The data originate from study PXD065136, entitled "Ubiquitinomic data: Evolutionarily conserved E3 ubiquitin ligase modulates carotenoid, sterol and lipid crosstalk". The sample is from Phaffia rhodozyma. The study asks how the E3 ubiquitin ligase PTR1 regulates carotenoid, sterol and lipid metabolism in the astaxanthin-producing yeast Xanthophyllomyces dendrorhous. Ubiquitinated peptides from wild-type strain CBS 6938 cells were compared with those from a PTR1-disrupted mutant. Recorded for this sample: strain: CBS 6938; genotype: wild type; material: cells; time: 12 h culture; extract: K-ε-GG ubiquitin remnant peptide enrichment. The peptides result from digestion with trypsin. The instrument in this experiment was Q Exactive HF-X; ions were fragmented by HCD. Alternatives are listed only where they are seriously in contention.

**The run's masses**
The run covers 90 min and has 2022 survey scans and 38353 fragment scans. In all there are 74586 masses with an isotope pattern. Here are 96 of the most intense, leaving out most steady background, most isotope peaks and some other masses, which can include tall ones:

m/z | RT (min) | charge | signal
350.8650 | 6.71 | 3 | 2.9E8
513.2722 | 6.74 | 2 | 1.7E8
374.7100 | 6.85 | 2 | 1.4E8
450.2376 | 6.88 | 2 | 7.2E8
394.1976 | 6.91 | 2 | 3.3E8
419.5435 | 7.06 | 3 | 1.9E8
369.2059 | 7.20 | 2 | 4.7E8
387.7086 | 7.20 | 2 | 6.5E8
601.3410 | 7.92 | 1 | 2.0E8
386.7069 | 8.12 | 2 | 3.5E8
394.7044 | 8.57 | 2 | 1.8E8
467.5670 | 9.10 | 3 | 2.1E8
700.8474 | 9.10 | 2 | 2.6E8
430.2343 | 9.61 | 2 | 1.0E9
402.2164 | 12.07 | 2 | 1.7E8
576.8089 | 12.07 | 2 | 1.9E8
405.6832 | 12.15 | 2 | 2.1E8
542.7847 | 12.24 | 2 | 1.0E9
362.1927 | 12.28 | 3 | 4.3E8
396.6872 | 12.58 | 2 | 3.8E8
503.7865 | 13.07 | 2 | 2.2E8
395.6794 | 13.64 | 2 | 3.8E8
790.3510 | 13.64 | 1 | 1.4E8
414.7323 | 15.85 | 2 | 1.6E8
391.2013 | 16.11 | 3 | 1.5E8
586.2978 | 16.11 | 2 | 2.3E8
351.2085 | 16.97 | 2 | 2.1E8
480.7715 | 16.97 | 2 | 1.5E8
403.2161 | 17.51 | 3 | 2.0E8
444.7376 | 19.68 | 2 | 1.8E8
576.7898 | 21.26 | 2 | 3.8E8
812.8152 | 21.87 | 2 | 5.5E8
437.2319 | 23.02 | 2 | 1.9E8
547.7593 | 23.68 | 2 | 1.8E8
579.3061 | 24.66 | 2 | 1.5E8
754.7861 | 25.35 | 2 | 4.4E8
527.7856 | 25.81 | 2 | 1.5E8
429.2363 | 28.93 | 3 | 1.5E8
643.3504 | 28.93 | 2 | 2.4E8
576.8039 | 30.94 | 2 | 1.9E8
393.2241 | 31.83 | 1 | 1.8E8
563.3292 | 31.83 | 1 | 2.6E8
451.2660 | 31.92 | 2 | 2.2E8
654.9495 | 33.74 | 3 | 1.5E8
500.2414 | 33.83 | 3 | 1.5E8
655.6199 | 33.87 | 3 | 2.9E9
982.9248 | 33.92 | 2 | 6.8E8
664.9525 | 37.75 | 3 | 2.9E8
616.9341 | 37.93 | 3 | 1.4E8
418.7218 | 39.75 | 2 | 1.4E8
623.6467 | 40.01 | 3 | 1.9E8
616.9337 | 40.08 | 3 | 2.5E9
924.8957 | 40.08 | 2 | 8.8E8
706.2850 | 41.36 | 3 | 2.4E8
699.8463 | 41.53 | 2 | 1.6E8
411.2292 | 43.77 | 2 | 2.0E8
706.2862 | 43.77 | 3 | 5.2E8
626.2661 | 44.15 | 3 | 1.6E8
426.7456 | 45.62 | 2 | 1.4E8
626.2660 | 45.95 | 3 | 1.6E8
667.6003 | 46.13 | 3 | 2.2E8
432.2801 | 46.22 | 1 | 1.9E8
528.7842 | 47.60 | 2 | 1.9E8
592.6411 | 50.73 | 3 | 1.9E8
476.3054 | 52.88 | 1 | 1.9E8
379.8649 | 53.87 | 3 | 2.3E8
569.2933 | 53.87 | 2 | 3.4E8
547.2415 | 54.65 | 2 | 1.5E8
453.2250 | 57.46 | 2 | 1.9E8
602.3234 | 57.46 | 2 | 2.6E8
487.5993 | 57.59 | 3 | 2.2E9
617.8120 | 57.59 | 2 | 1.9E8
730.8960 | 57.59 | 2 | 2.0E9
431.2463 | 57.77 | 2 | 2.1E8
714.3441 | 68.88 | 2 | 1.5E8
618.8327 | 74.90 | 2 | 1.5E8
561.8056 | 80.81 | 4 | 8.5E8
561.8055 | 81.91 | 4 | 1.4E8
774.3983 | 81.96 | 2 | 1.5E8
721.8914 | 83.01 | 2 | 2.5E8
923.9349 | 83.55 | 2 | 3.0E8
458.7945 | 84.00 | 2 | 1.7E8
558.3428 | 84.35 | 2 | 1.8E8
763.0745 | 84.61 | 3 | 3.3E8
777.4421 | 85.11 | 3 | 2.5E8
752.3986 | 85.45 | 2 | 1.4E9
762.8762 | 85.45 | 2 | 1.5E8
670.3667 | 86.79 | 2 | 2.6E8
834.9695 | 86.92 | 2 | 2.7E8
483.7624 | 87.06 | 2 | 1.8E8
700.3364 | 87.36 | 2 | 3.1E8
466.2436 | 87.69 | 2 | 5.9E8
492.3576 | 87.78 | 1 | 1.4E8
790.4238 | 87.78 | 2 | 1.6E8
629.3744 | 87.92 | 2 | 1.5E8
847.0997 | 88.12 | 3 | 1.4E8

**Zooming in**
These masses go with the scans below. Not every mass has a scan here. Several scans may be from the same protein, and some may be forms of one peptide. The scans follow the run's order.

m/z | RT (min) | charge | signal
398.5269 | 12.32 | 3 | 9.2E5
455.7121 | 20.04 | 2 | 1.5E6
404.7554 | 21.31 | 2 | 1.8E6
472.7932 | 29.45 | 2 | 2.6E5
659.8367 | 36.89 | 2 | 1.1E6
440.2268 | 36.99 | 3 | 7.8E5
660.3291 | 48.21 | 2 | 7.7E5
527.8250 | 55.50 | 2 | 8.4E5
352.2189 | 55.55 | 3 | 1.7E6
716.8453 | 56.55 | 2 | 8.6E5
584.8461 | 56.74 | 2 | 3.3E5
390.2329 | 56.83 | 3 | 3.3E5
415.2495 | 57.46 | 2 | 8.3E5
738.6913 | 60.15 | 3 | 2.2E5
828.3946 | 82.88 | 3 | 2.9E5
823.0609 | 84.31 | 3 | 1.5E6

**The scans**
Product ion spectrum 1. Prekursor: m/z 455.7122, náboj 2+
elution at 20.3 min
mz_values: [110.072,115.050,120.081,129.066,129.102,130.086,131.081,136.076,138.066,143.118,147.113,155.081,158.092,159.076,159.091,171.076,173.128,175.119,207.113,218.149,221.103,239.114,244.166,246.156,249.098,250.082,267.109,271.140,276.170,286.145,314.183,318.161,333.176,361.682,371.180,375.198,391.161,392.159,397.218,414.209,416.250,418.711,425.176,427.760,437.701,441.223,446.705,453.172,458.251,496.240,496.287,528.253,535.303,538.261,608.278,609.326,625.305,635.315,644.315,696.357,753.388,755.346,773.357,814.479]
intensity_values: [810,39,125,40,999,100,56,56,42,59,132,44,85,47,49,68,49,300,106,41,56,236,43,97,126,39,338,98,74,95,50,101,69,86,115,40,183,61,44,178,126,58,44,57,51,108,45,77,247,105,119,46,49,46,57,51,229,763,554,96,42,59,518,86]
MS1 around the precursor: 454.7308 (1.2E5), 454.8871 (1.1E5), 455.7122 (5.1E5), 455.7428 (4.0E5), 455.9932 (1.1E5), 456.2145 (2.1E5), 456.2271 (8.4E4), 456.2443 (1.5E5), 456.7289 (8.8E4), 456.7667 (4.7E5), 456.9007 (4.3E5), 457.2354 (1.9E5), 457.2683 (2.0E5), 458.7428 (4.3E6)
Peptide call: HEGEPWR - very strong
Source protein: NADH-ubiquinone reductase complex 1 MLRQ subunit (A0A0F7SXT2, Phaffia rhodozyma)
Assigned peaks: 110.072 (immonium H); 158.092 (y1-NH3); 159.091 (immonium W); 175.119 (y1); 239.114 (a2); 249.098 (b2-H2O); 267.109 (b2); 425.176 (a4); 441.223 (y3-NH3); 446.705 (precursor-H2O++); 453.172 (b4); 458.251 (y3); 644.315 (y5); 755.346 (y6-H2O); 773.357 (y6)

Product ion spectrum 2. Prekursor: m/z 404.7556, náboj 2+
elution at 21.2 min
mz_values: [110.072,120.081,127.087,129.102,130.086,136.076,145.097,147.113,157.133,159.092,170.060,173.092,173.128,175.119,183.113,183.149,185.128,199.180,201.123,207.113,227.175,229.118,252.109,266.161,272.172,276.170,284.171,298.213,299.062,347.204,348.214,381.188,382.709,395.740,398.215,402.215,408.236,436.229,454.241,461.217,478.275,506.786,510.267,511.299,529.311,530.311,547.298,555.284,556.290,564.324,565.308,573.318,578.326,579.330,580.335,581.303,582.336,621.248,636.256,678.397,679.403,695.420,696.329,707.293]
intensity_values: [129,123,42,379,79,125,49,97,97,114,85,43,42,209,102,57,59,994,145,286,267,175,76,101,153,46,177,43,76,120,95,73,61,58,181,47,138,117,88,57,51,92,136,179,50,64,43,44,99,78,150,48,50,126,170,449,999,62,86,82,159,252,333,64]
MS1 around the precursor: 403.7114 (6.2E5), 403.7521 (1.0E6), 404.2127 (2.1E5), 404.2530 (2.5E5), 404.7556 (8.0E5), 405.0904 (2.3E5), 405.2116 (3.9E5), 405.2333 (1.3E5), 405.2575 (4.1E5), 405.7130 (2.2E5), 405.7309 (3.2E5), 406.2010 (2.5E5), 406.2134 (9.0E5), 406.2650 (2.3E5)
Peptide call: LLAINHK - very strong
Source protein: NADH-ubiquinone reductase complex 1 MLRQ subunit (A0A0F7SXT2, Phaffia rhodozyma)
Assigned peaks: 110.072 (immonium H); 129.102 (y1-H2O); 130.086 (y1-NH3); 147.113 (y1); 157.133 (internal-LA-CO); 185.128 (internal-LA); 199.180 (a2); 227.175 (b2); 252.109 (internal-NH); 266.161 (y2-H2O); 284.171 (y2); 298.213 (b3); 348.214 (y6++); 381.188 (y3-NH3); 398.215 (y3); 436.229 (internal-AINH); 511.299 (y4); 565.308 (y5-NH3); 582.336 (y5); 678.397 (y6-NH3); 695.420 (y6)

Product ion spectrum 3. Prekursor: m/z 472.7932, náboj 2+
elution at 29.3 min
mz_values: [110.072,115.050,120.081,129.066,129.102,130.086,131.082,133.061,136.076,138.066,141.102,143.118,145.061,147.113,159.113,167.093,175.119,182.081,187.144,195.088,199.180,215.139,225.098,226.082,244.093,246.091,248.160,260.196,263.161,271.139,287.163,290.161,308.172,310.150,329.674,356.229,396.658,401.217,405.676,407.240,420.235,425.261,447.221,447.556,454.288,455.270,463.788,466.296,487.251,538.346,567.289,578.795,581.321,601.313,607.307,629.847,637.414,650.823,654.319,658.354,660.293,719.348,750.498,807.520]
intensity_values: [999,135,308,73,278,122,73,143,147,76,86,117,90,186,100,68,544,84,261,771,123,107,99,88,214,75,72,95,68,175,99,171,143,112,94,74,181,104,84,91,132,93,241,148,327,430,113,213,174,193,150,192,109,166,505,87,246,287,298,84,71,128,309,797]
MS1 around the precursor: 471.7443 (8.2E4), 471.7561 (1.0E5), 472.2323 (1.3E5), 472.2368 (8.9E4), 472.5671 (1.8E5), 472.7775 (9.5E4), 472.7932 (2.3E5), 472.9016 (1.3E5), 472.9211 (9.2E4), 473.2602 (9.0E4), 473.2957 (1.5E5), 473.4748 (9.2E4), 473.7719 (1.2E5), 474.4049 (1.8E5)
Peptide call: HGLVILHR - very strong
Source protein: Transcriptional effector CCR4-related protein (A0A0F7SXL0, Phaffia rhodozyma)
Assigned peaks: 110.072 (immonium H); 167.093 (a2); 175.119 (y1); 195.088 (b2); 290.161 (b3-H2O); 308.172 (b3); 407.240 (b4); 425.261 (y3); 463.788 (precursor-H2O++); 538.346 (y4); 637.414 (y5); 750.498 (y6); 807.520 (y7)

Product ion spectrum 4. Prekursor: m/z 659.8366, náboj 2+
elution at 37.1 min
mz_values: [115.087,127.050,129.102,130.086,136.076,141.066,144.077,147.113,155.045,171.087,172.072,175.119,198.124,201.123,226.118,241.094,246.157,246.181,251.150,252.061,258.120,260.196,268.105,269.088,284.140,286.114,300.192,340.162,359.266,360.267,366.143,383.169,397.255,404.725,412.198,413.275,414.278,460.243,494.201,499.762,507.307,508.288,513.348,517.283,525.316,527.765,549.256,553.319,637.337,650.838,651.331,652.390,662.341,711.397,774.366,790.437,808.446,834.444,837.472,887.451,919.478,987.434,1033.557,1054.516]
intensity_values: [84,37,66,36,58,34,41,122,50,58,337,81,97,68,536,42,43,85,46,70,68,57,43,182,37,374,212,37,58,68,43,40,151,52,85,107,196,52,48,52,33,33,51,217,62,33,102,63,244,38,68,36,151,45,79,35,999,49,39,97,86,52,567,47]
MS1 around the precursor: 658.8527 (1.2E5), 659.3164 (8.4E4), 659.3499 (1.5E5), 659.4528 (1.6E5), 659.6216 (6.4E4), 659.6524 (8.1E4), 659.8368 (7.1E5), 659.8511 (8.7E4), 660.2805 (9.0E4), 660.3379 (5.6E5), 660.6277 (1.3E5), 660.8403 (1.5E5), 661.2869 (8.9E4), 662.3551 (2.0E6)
Peptide call: NGNPQPWQHIK - very strong
Source protein: NADH-ubiquinone reductase complex 1 MLRQ subunit (A0A0F7SXT2, Phaffia rhodozyma)
Assigned peaks: 129.102 (y1-H2O); 130.086 (y1-NH3); 144.077 (a2); 147.113 (y1); 155.045 (b2-NH3); 172.072 (b2); 198.124 (internal-PQ-CO); 226.118 (internal-PQ); 251.150 (internal-HI); 258.120 (a3); 260.196 (y2); 268.105 (b3-H2O); 269.088 (b3-NH3); 284.140 (internal-PW); 286.114 (b3); 340.162 (internal-NPQ); 366.143 (b4-NH3); 383.169 (b4); 397.255 (y3); 404.725 (y6++); 412.198 (internal-QPW); 460.243 (y7-NH3++); 494.201 (b5-NH3); 507.307 (y4-H2O); 508.288 (y4-NH3); 517.283 (y8++); 525.316 (y4); 549.256 (internal-PWQH); 662.341 (internal-PWQHI); 711.397 (y5); 774.366 (internal-PQPWQH); 808.446 (y6); 919.478 (y7-NH3); 1033.557 (y8)

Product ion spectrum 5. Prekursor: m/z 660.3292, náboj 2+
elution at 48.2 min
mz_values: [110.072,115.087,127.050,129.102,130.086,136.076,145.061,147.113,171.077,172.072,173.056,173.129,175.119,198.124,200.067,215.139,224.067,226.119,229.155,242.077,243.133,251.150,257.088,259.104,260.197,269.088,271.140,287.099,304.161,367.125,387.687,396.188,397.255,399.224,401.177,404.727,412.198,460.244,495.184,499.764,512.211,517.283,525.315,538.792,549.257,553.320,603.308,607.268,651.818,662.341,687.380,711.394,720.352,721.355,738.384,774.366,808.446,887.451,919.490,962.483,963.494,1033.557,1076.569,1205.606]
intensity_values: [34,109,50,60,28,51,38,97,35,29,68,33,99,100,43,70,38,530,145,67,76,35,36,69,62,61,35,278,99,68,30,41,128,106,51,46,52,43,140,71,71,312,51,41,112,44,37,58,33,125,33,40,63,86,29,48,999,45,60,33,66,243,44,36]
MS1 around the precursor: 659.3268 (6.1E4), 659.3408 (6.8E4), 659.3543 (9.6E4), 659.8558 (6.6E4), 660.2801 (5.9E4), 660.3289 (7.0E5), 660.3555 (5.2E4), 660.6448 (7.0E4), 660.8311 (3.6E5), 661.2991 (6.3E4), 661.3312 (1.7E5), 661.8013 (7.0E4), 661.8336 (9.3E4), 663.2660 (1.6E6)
Against scan 4, the neutral mass is about 0.99 Da heavier. The peaks in common include scan 4's y2, y3, y4, y5, y6, y6++, y8 and y8++. Shifted by that mass: that scan's b3 to 287.099.
Peptide call: NGN[Deamidated]PQPWQHIK - moderate; or N[Deamidated]GNPQPWQHIK - very weak
These differ only in where the modification sits.
Source protein: NADH-ubiquinone reductase complex 1 MLRQ subunit (A0A0F7SXT2, Phaffia rhodozyma)
Assigned peaks (best match): 110.072 (immonium H); 129.102 (y1-H2O); 130.086 (y1-NH3); 145.061 (internal-GN[Deamidated]-CO); 147.113 (y1); 172.072 (b2); 173.056 (internal-GN[Deamidated]); 198.124 (internal-PQ-CO); 226.119 (internal-PQ); 251.150 (internal-HI); 259.104 (a3); 260.197 (y2); 269.088 (b3-H2O); 287.099 (b3); 367.125 (b4-NH3); 397.255 (y3); 404.727 (y6++); 412.198 (internal-QPW); 460.244 (y7-NH3++); 495.184 (b5-NH3); 512.211 (b5); 517.283 (y8++); 525.315 (y4); 549.257 (internal-PWQH); 603.308 (y10++); 651.818 (precursor-NH3++); 662.341 (internal-PWQHI); 711.394 (y5); 774.366 (internal-PQPWQH); 808.446 (y6); 1033.557 (y8); 1205.606 (y10)

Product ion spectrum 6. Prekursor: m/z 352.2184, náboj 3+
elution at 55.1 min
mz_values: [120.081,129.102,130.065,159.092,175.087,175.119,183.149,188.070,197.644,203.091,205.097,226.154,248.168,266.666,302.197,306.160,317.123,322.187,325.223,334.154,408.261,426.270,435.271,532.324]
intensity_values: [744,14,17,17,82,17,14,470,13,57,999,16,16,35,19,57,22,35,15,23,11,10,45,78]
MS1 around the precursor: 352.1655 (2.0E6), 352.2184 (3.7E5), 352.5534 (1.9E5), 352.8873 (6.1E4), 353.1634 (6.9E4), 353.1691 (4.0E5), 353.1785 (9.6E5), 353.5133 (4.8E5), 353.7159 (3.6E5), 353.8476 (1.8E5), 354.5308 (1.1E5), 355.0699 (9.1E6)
Peptide call: PKVPTPLFR - strong; or PKVTPPLFR - very weak
The peaks leave doubt about the order of one residue pair.
Source protein: NADH-ubiquinone reductase complex 1 MLRQ subunit (A0A0F7SXT2, Phaffia rhodozyma)
Assigned peaks (best match): 120.081 (immonium F); 175.119 (y1); 226.154 (b2); 266.666 (y4++); 322.187 (y2); 325.223 (b3); 426.270 (internal-KVPT); 435.271 (y3); 532.324 (y4)

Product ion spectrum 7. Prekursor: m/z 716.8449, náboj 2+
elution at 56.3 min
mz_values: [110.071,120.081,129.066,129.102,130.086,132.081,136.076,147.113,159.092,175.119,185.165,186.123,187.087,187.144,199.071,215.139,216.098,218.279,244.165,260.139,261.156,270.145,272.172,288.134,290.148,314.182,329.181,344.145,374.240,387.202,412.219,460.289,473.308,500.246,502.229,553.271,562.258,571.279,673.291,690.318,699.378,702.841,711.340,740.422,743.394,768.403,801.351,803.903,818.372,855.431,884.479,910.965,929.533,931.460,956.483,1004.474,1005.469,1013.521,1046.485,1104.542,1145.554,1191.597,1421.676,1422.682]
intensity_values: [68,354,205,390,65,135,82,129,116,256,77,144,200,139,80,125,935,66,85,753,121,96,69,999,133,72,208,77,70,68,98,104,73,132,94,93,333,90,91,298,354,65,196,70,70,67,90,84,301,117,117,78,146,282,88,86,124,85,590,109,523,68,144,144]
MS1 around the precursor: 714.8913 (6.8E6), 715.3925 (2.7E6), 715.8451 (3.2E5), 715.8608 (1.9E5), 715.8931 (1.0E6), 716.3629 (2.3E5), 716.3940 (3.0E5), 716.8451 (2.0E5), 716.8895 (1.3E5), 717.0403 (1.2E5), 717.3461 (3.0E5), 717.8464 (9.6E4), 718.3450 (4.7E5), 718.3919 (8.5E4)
Peptide call: TWVDLQQGSQDR - very strong
Source protein: Transcriptional effector CCR4-related protein (A0A0F7SXL0, Phaffia rhodozyma)
Assigned peaks: 159.092 (immonium W); 175.119 (y1); 260.139 (a2); 288.134 (b2); 290.148 (y2); 387.202 (b3); 502.229 (b4); 562.258 (y5); 673.291 (y6-NH3); 690.318 (y6); 801.351 (y7-NH3); 818.372 (y7); 931.460 (y8); 1046.485 (y9); 1145.554 (y10)
Apparently also in the isolation window: SQLTIGKPSSGHTSGYYLPR, charge 3, m/z 717.04; its peaks: 216.098 (b2); 272.172 (y2); 329.181 (b3); 768.403 (y6); 855.431 (y7); 956.483 (y8); 1421.676 (y13)

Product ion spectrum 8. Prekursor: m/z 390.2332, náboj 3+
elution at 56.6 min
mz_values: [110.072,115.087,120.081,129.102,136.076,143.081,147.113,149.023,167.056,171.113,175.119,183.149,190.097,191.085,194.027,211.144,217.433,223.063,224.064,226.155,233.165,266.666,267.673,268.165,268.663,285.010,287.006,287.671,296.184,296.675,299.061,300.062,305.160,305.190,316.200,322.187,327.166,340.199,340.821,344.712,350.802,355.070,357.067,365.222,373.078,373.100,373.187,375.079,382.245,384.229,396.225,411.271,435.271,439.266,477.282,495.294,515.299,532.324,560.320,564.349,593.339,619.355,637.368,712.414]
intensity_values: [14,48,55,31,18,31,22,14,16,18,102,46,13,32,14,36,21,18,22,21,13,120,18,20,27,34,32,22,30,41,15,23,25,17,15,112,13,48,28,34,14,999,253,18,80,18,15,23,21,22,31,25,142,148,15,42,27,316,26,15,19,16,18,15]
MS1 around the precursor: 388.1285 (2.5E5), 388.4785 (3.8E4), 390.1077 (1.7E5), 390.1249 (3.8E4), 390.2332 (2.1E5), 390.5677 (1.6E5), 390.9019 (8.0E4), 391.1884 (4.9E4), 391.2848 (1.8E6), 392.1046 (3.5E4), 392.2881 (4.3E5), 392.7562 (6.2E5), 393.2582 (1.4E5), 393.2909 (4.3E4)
Against scan 6, this peptide measures about 114.04 Da heavier. Recurring here: scan 6's y1, y2, y3, y4 and y4++. Moved by the same mass: that scan's b2 to 340.199, b3 to 439.266.
Peptide call: PK[GG]VPTPLFR - very strong
Source protein: NADH-ubiquinone reductase complex 1 MLRQ subunit (A0A0F7SXT2, Phaffia rhodozyma)
Assigned peaks: 120.081 (immonium F); 175.119 (y1); 266.666 (y4++); 268.663 (b4++); 305.160 (y2-NH3); 322.187 (y2); 340.199 (b2); 384.229 (precursor-H2O+++); 411.271 (a3); 435.271 (y3); 439.266 (b3); 515.299 (y4-NH3); 532.324 (y4); 619.355 (b5-H2O); 637.368 (b5); 712.414 (y6-H2O)

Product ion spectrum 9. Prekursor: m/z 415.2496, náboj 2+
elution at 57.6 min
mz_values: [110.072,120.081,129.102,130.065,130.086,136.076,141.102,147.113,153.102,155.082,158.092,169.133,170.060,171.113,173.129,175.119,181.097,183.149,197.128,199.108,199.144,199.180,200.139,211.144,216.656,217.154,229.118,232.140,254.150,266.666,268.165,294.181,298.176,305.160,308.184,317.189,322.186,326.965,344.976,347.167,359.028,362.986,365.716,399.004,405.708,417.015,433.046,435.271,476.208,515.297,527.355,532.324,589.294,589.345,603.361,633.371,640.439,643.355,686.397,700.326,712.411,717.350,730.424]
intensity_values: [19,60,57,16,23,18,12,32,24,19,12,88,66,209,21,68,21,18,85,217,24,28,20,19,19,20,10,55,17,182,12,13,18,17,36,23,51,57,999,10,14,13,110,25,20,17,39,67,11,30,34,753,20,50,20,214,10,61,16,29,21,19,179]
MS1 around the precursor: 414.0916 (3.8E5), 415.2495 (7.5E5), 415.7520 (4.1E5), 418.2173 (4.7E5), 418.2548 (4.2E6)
Relative to scan 6, the neutral mass is about 225.15 Da lighter. Recurring here: that scan's y1, y2, y3, y4 and y4++.
Peptide call: VPTPLFR - very strong
Source protein: NADH-ubiquinone reductase complex 1 MLRQ subunit (A0A0F7SXT2, Phaffia rhodozyma)
Assigned peaks: 120.081 (immonium F); 158.092 (y1-NH3); 169.133 (a2); 171.113 (internal-PT-CO); 175.119 (y1); 181.097 (internal-PT-H2O); 183.149 (internal-PL-CO); 197.128 (b2); 199.108 (internal-PT); 211.144 (internal-PL); 266.666 (y4++); 298.176 (b3); 305.160 (y2-NH3); 308.184 (y5-H2O++); 317.189 (y5++); 322.186 (y2); 365.716 (y6++); 435.271 (y3); 515.297 (y4-NH3); 532.324 (y4); 633.371 (y5); 712.411 (y6-H2O); 730.424 (y6)

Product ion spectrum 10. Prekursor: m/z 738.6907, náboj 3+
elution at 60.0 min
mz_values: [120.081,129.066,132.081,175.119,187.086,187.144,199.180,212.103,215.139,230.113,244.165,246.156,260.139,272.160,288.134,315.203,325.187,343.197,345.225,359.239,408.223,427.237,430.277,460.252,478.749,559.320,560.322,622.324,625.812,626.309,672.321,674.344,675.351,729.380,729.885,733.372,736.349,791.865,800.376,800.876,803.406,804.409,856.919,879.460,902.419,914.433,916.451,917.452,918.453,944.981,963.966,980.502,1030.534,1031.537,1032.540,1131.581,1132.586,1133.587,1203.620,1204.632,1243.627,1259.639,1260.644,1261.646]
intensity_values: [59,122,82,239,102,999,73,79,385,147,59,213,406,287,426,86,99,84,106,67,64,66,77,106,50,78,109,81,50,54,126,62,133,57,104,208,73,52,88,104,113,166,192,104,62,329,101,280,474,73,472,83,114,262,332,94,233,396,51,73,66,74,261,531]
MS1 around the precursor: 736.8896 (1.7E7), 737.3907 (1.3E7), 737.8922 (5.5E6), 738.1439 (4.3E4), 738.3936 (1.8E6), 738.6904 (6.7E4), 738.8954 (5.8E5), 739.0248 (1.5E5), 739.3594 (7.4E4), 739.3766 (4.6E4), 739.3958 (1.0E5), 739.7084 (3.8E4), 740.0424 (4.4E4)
Peptide call: TWVDLQQGSQDRQPDDAVR - very strong
Source protein: Transcriptional effector CCR4-related protein (A0A0F7SXL0, Phaffia rhodozyma)
Assigned peaks: 175.119 (y1); 260.139 (a2); 288.134 (b2); 345.225 (y3); 460.252 (y4); 478.749 (y8++); 736.349 (y13++); 791.865 (y14-NH3++); 856.919 (y15++); 914.433 (y16++); 963.966 (y17++)

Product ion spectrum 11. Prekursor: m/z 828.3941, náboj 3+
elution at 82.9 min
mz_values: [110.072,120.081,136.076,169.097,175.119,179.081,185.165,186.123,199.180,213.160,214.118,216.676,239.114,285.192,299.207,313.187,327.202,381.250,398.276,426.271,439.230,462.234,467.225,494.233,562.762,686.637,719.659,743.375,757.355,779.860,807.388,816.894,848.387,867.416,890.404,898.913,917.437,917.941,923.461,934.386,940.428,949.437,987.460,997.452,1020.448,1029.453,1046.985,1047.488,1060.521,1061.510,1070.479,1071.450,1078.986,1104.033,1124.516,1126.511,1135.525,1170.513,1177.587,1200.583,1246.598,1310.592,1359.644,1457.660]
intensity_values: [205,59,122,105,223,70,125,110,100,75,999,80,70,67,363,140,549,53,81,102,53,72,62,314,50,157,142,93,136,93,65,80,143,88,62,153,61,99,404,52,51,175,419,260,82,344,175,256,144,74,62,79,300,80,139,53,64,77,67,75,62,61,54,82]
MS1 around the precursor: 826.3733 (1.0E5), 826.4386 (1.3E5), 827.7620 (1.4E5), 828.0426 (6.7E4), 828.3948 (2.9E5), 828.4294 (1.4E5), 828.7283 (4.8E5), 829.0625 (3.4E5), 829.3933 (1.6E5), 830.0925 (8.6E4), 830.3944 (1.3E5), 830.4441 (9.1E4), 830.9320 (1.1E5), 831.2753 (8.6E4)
Peptide call: GGVIVC[Carbamidomethyl]TTHTFWHPM[Oxidation]YLYER - very strong
Source protein: Transcriptional effector CCR4-related protein (A0A0F7SXL0, Phaffia rhodozyma)
Assigned peaks: 110.072 (immonium H); 120.081 (immonium F); 136.076 (immonium Y); 175.119 (y1); 185.165 (internal-VI-CO); 186.123 (a3); 213.160 (internal-VI); 214.118 (b3); 239.114 (internal-TH); 299.207 (a4); 327.202 (b4); 398.276 (a5); 426.271 (b5); 462.234 (y7-CH4SO++); 467.225 (y3); 494.233 (y7++); 562.762 (y8++); 743.375 (y5); 757.355 (y17+++); 779.860 (y11++); 848.387 (y12++); 890.404 (y6); 898.913 (y13++); 917.437 (y14-CH4SO++); 917.941 (y14-CH4SO++ isotope); 923.461 (y7-CH4SO); 940.428 (y14-H2O++); 949.437 (y14++); 987.460 (y7); 997.452 (y15-CH4SO++); 1020.448 (y15-H2O++); 1029.453 (y15++); 1046.985 (y16-CH4SO++); 1047.488 (y16-CH4SO++ isotope); 1060.521 (y8-CH4SO); 1070.479 (y16-NH3++); 1078.986 (y16++); 1124.516 (y8); 1135.525 (y17++); 1246.598 (y9-CH4SO); 1310.592 (y9); 1359.644 (b12); 1457.660 (y10)

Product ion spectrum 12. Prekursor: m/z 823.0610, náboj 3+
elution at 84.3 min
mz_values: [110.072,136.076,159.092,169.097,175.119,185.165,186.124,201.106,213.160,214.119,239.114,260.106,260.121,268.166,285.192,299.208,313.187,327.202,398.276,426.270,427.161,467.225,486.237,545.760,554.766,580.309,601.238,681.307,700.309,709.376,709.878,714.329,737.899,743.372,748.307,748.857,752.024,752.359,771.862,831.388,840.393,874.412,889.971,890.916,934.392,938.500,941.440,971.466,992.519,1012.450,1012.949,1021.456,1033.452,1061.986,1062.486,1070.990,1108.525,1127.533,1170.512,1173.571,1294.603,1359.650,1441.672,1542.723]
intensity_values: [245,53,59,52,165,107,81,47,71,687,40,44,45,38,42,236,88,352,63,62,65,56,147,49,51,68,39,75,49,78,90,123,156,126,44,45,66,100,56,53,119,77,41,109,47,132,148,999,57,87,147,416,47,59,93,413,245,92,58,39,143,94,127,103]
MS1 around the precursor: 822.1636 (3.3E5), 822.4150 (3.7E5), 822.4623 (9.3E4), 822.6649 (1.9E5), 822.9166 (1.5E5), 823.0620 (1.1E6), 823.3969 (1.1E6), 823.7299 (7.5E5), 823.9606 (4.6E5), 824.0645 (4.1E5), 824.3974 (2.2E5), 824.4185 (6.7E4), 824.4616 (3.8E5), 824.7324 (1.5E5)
Relative to scan 11, this peptide measures about 16.00 Da lighter. Shared peaks include that scan's b3, b4, b5, b12, y1, y3 and y5. Shifted by that mass, divided by the ion's charge: that scan's y6 to 874.412, y7 to 971.466, y7++ to 486.237, y8 to 1108.525, y8++ to 554.766.
Peptide call: GGVIVC[Carbamidomethyl]TTHTFWHPMYLYER - very strong
Source protein: Transcriptional effector CCR4-related protein (A0A0F7SXL0, Phaffia rhodozyma)
Assigned peaks: 110.072 (immonium H); 136.076 (immonium Y); 159.092 (immonium W); 175.119 (y1); 185.165 (internal-VI-CO); 186.124 (a3); 213.160 (internal-VI); 214.119 (b3); 239.114 (internal-TH); 260.106 (internal-VC[Carbamidomethyl]); 299.208 (a4); 327.202 (b4); 398.276 (a5); 426.270 (b5); 467.225 (y3); 486.237 (y7++); 545.760 (y8-H2O++); 554.766 (y8++); 580.309 (y4); 743.372 (y5); 748.857 (b13++); 752.024 (y17+++); 752.359 (y17+++ isotope); 771.862 (y11++); 831.388 (y12-H2O++); 840.393 (y12++); 874.412 (y6); 890.916 (y13++); 941.440 (y14++); 971.466 (y7); 1012.450 (y15-H2O++); 1012.949 (y15-NH3++); 1021.456 (y15++); 1061.986 (y16-H2O++); 1062.486 (y16-NH3++); 1070.990 (y16++); 1108.525 (y8); 1127.533 (y17++); 1173.571 (b11); 1294.603 (y9); 1359.650 (b12); 1441.672 (y10); 1542.723 (y11)

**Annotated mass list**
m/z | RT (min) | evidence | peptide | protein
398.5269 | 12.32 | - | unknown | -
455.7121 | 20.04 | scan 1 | HEGEPWR | NADH-ubiquinone reductase complex 1 MLRQ subunit (A0A0F7SXT2)
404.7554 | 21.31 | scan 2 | LLAINHK | NADH-ubiquinone reductase complex 1 MLRQ subunit (A0A0F7SXT2)
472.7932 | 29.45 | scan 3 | HGLVILHR | Transcriptional effector CCR4-related protein (A0A0F7SXL0)
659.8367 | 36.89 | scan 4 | NGNPQPWQHIK | NADH-ubiquinone reductase complex 1 MLRQ subunit (A0A0F7SXT2)
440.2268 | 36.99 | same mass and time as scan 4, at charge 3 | NGNPQPWQHIK | NADH-ubiquinone reductase complex 1 MLRQ subunit (A0A0F7SXT2)
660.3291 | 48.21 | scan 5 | NGN[Deamidated]PQPWQHIK (site uncertain) | NADH-ubiquinone reductase complex 1 MLRQ subunit (A0A0F7SXT2)
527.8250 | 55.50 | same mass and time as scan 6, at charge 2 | PKVPTPLFR | NADH-ubiquinone reductase complex 1 MLRQ subunit (A0A0F7SXT2)
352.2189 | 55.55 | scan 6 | PKVPTPLFR | NADH-ubiquinone reductase complex 1 MLRQ subunit (A0A0F7SXT2)
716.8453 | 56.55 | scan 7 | TWVDLQQGSQDR | Transcriptional effector CCR4-related protein (A0A0F7SXL0)
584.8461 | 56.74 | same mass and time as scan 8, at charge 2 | PK[GG]VPTPLFR | NADH-ubiquinone reductase complex 1 MLRQ subunit (A0A0F7SXT2)
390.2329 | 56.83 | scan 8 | PK[GG]VPTPLFR | NADH-ubiquinone reductase complex 1 MLRQ subunit (A0A0F7SXT2)
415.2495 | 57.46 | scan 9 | VPTPLFR | NADH-ubiquinone reductase complex 1 MLRQ subunit (A0A0F7SXT2)
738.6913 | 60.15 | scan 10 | TWVDLQQGSQDRQPDDAVR | Transcriptional effector CCR4-related protein (A0A0F7SXL0)
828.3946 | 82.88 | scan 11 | GGVIVC[Carbamidomethyl]TTHTFWHPM[Oxidation]YLYER | Transcriptional effector CCR4-related protein (A0A0F7SXL0)
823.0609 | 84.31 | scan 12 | GGVIVC[Carbamidomethyl]TTHTFWHPMYLYER | Transcriptional effector CCR4-related protein (A0A0F7SXL0)

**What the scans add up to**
- Scans 1, 2, 4, 5, 6, 8 and 9: 5 peptides of NADH-ubiquinone reductase complex 1 MLRQ subunit (A0A0F7SXT2, Phaffia rhodozyma). These scans cover residues 2-10, 67-77 and 84-97 of its 101 residues.
- Scans 3, 7, 10, 11 and 12: 4 peptides of Transcriptional effector CCR4-related protein (A0A0F7SXL0, Phaffia rhodozyma). These scans cover residues 70-88, 162-169 and 228-247 of its 514 residues.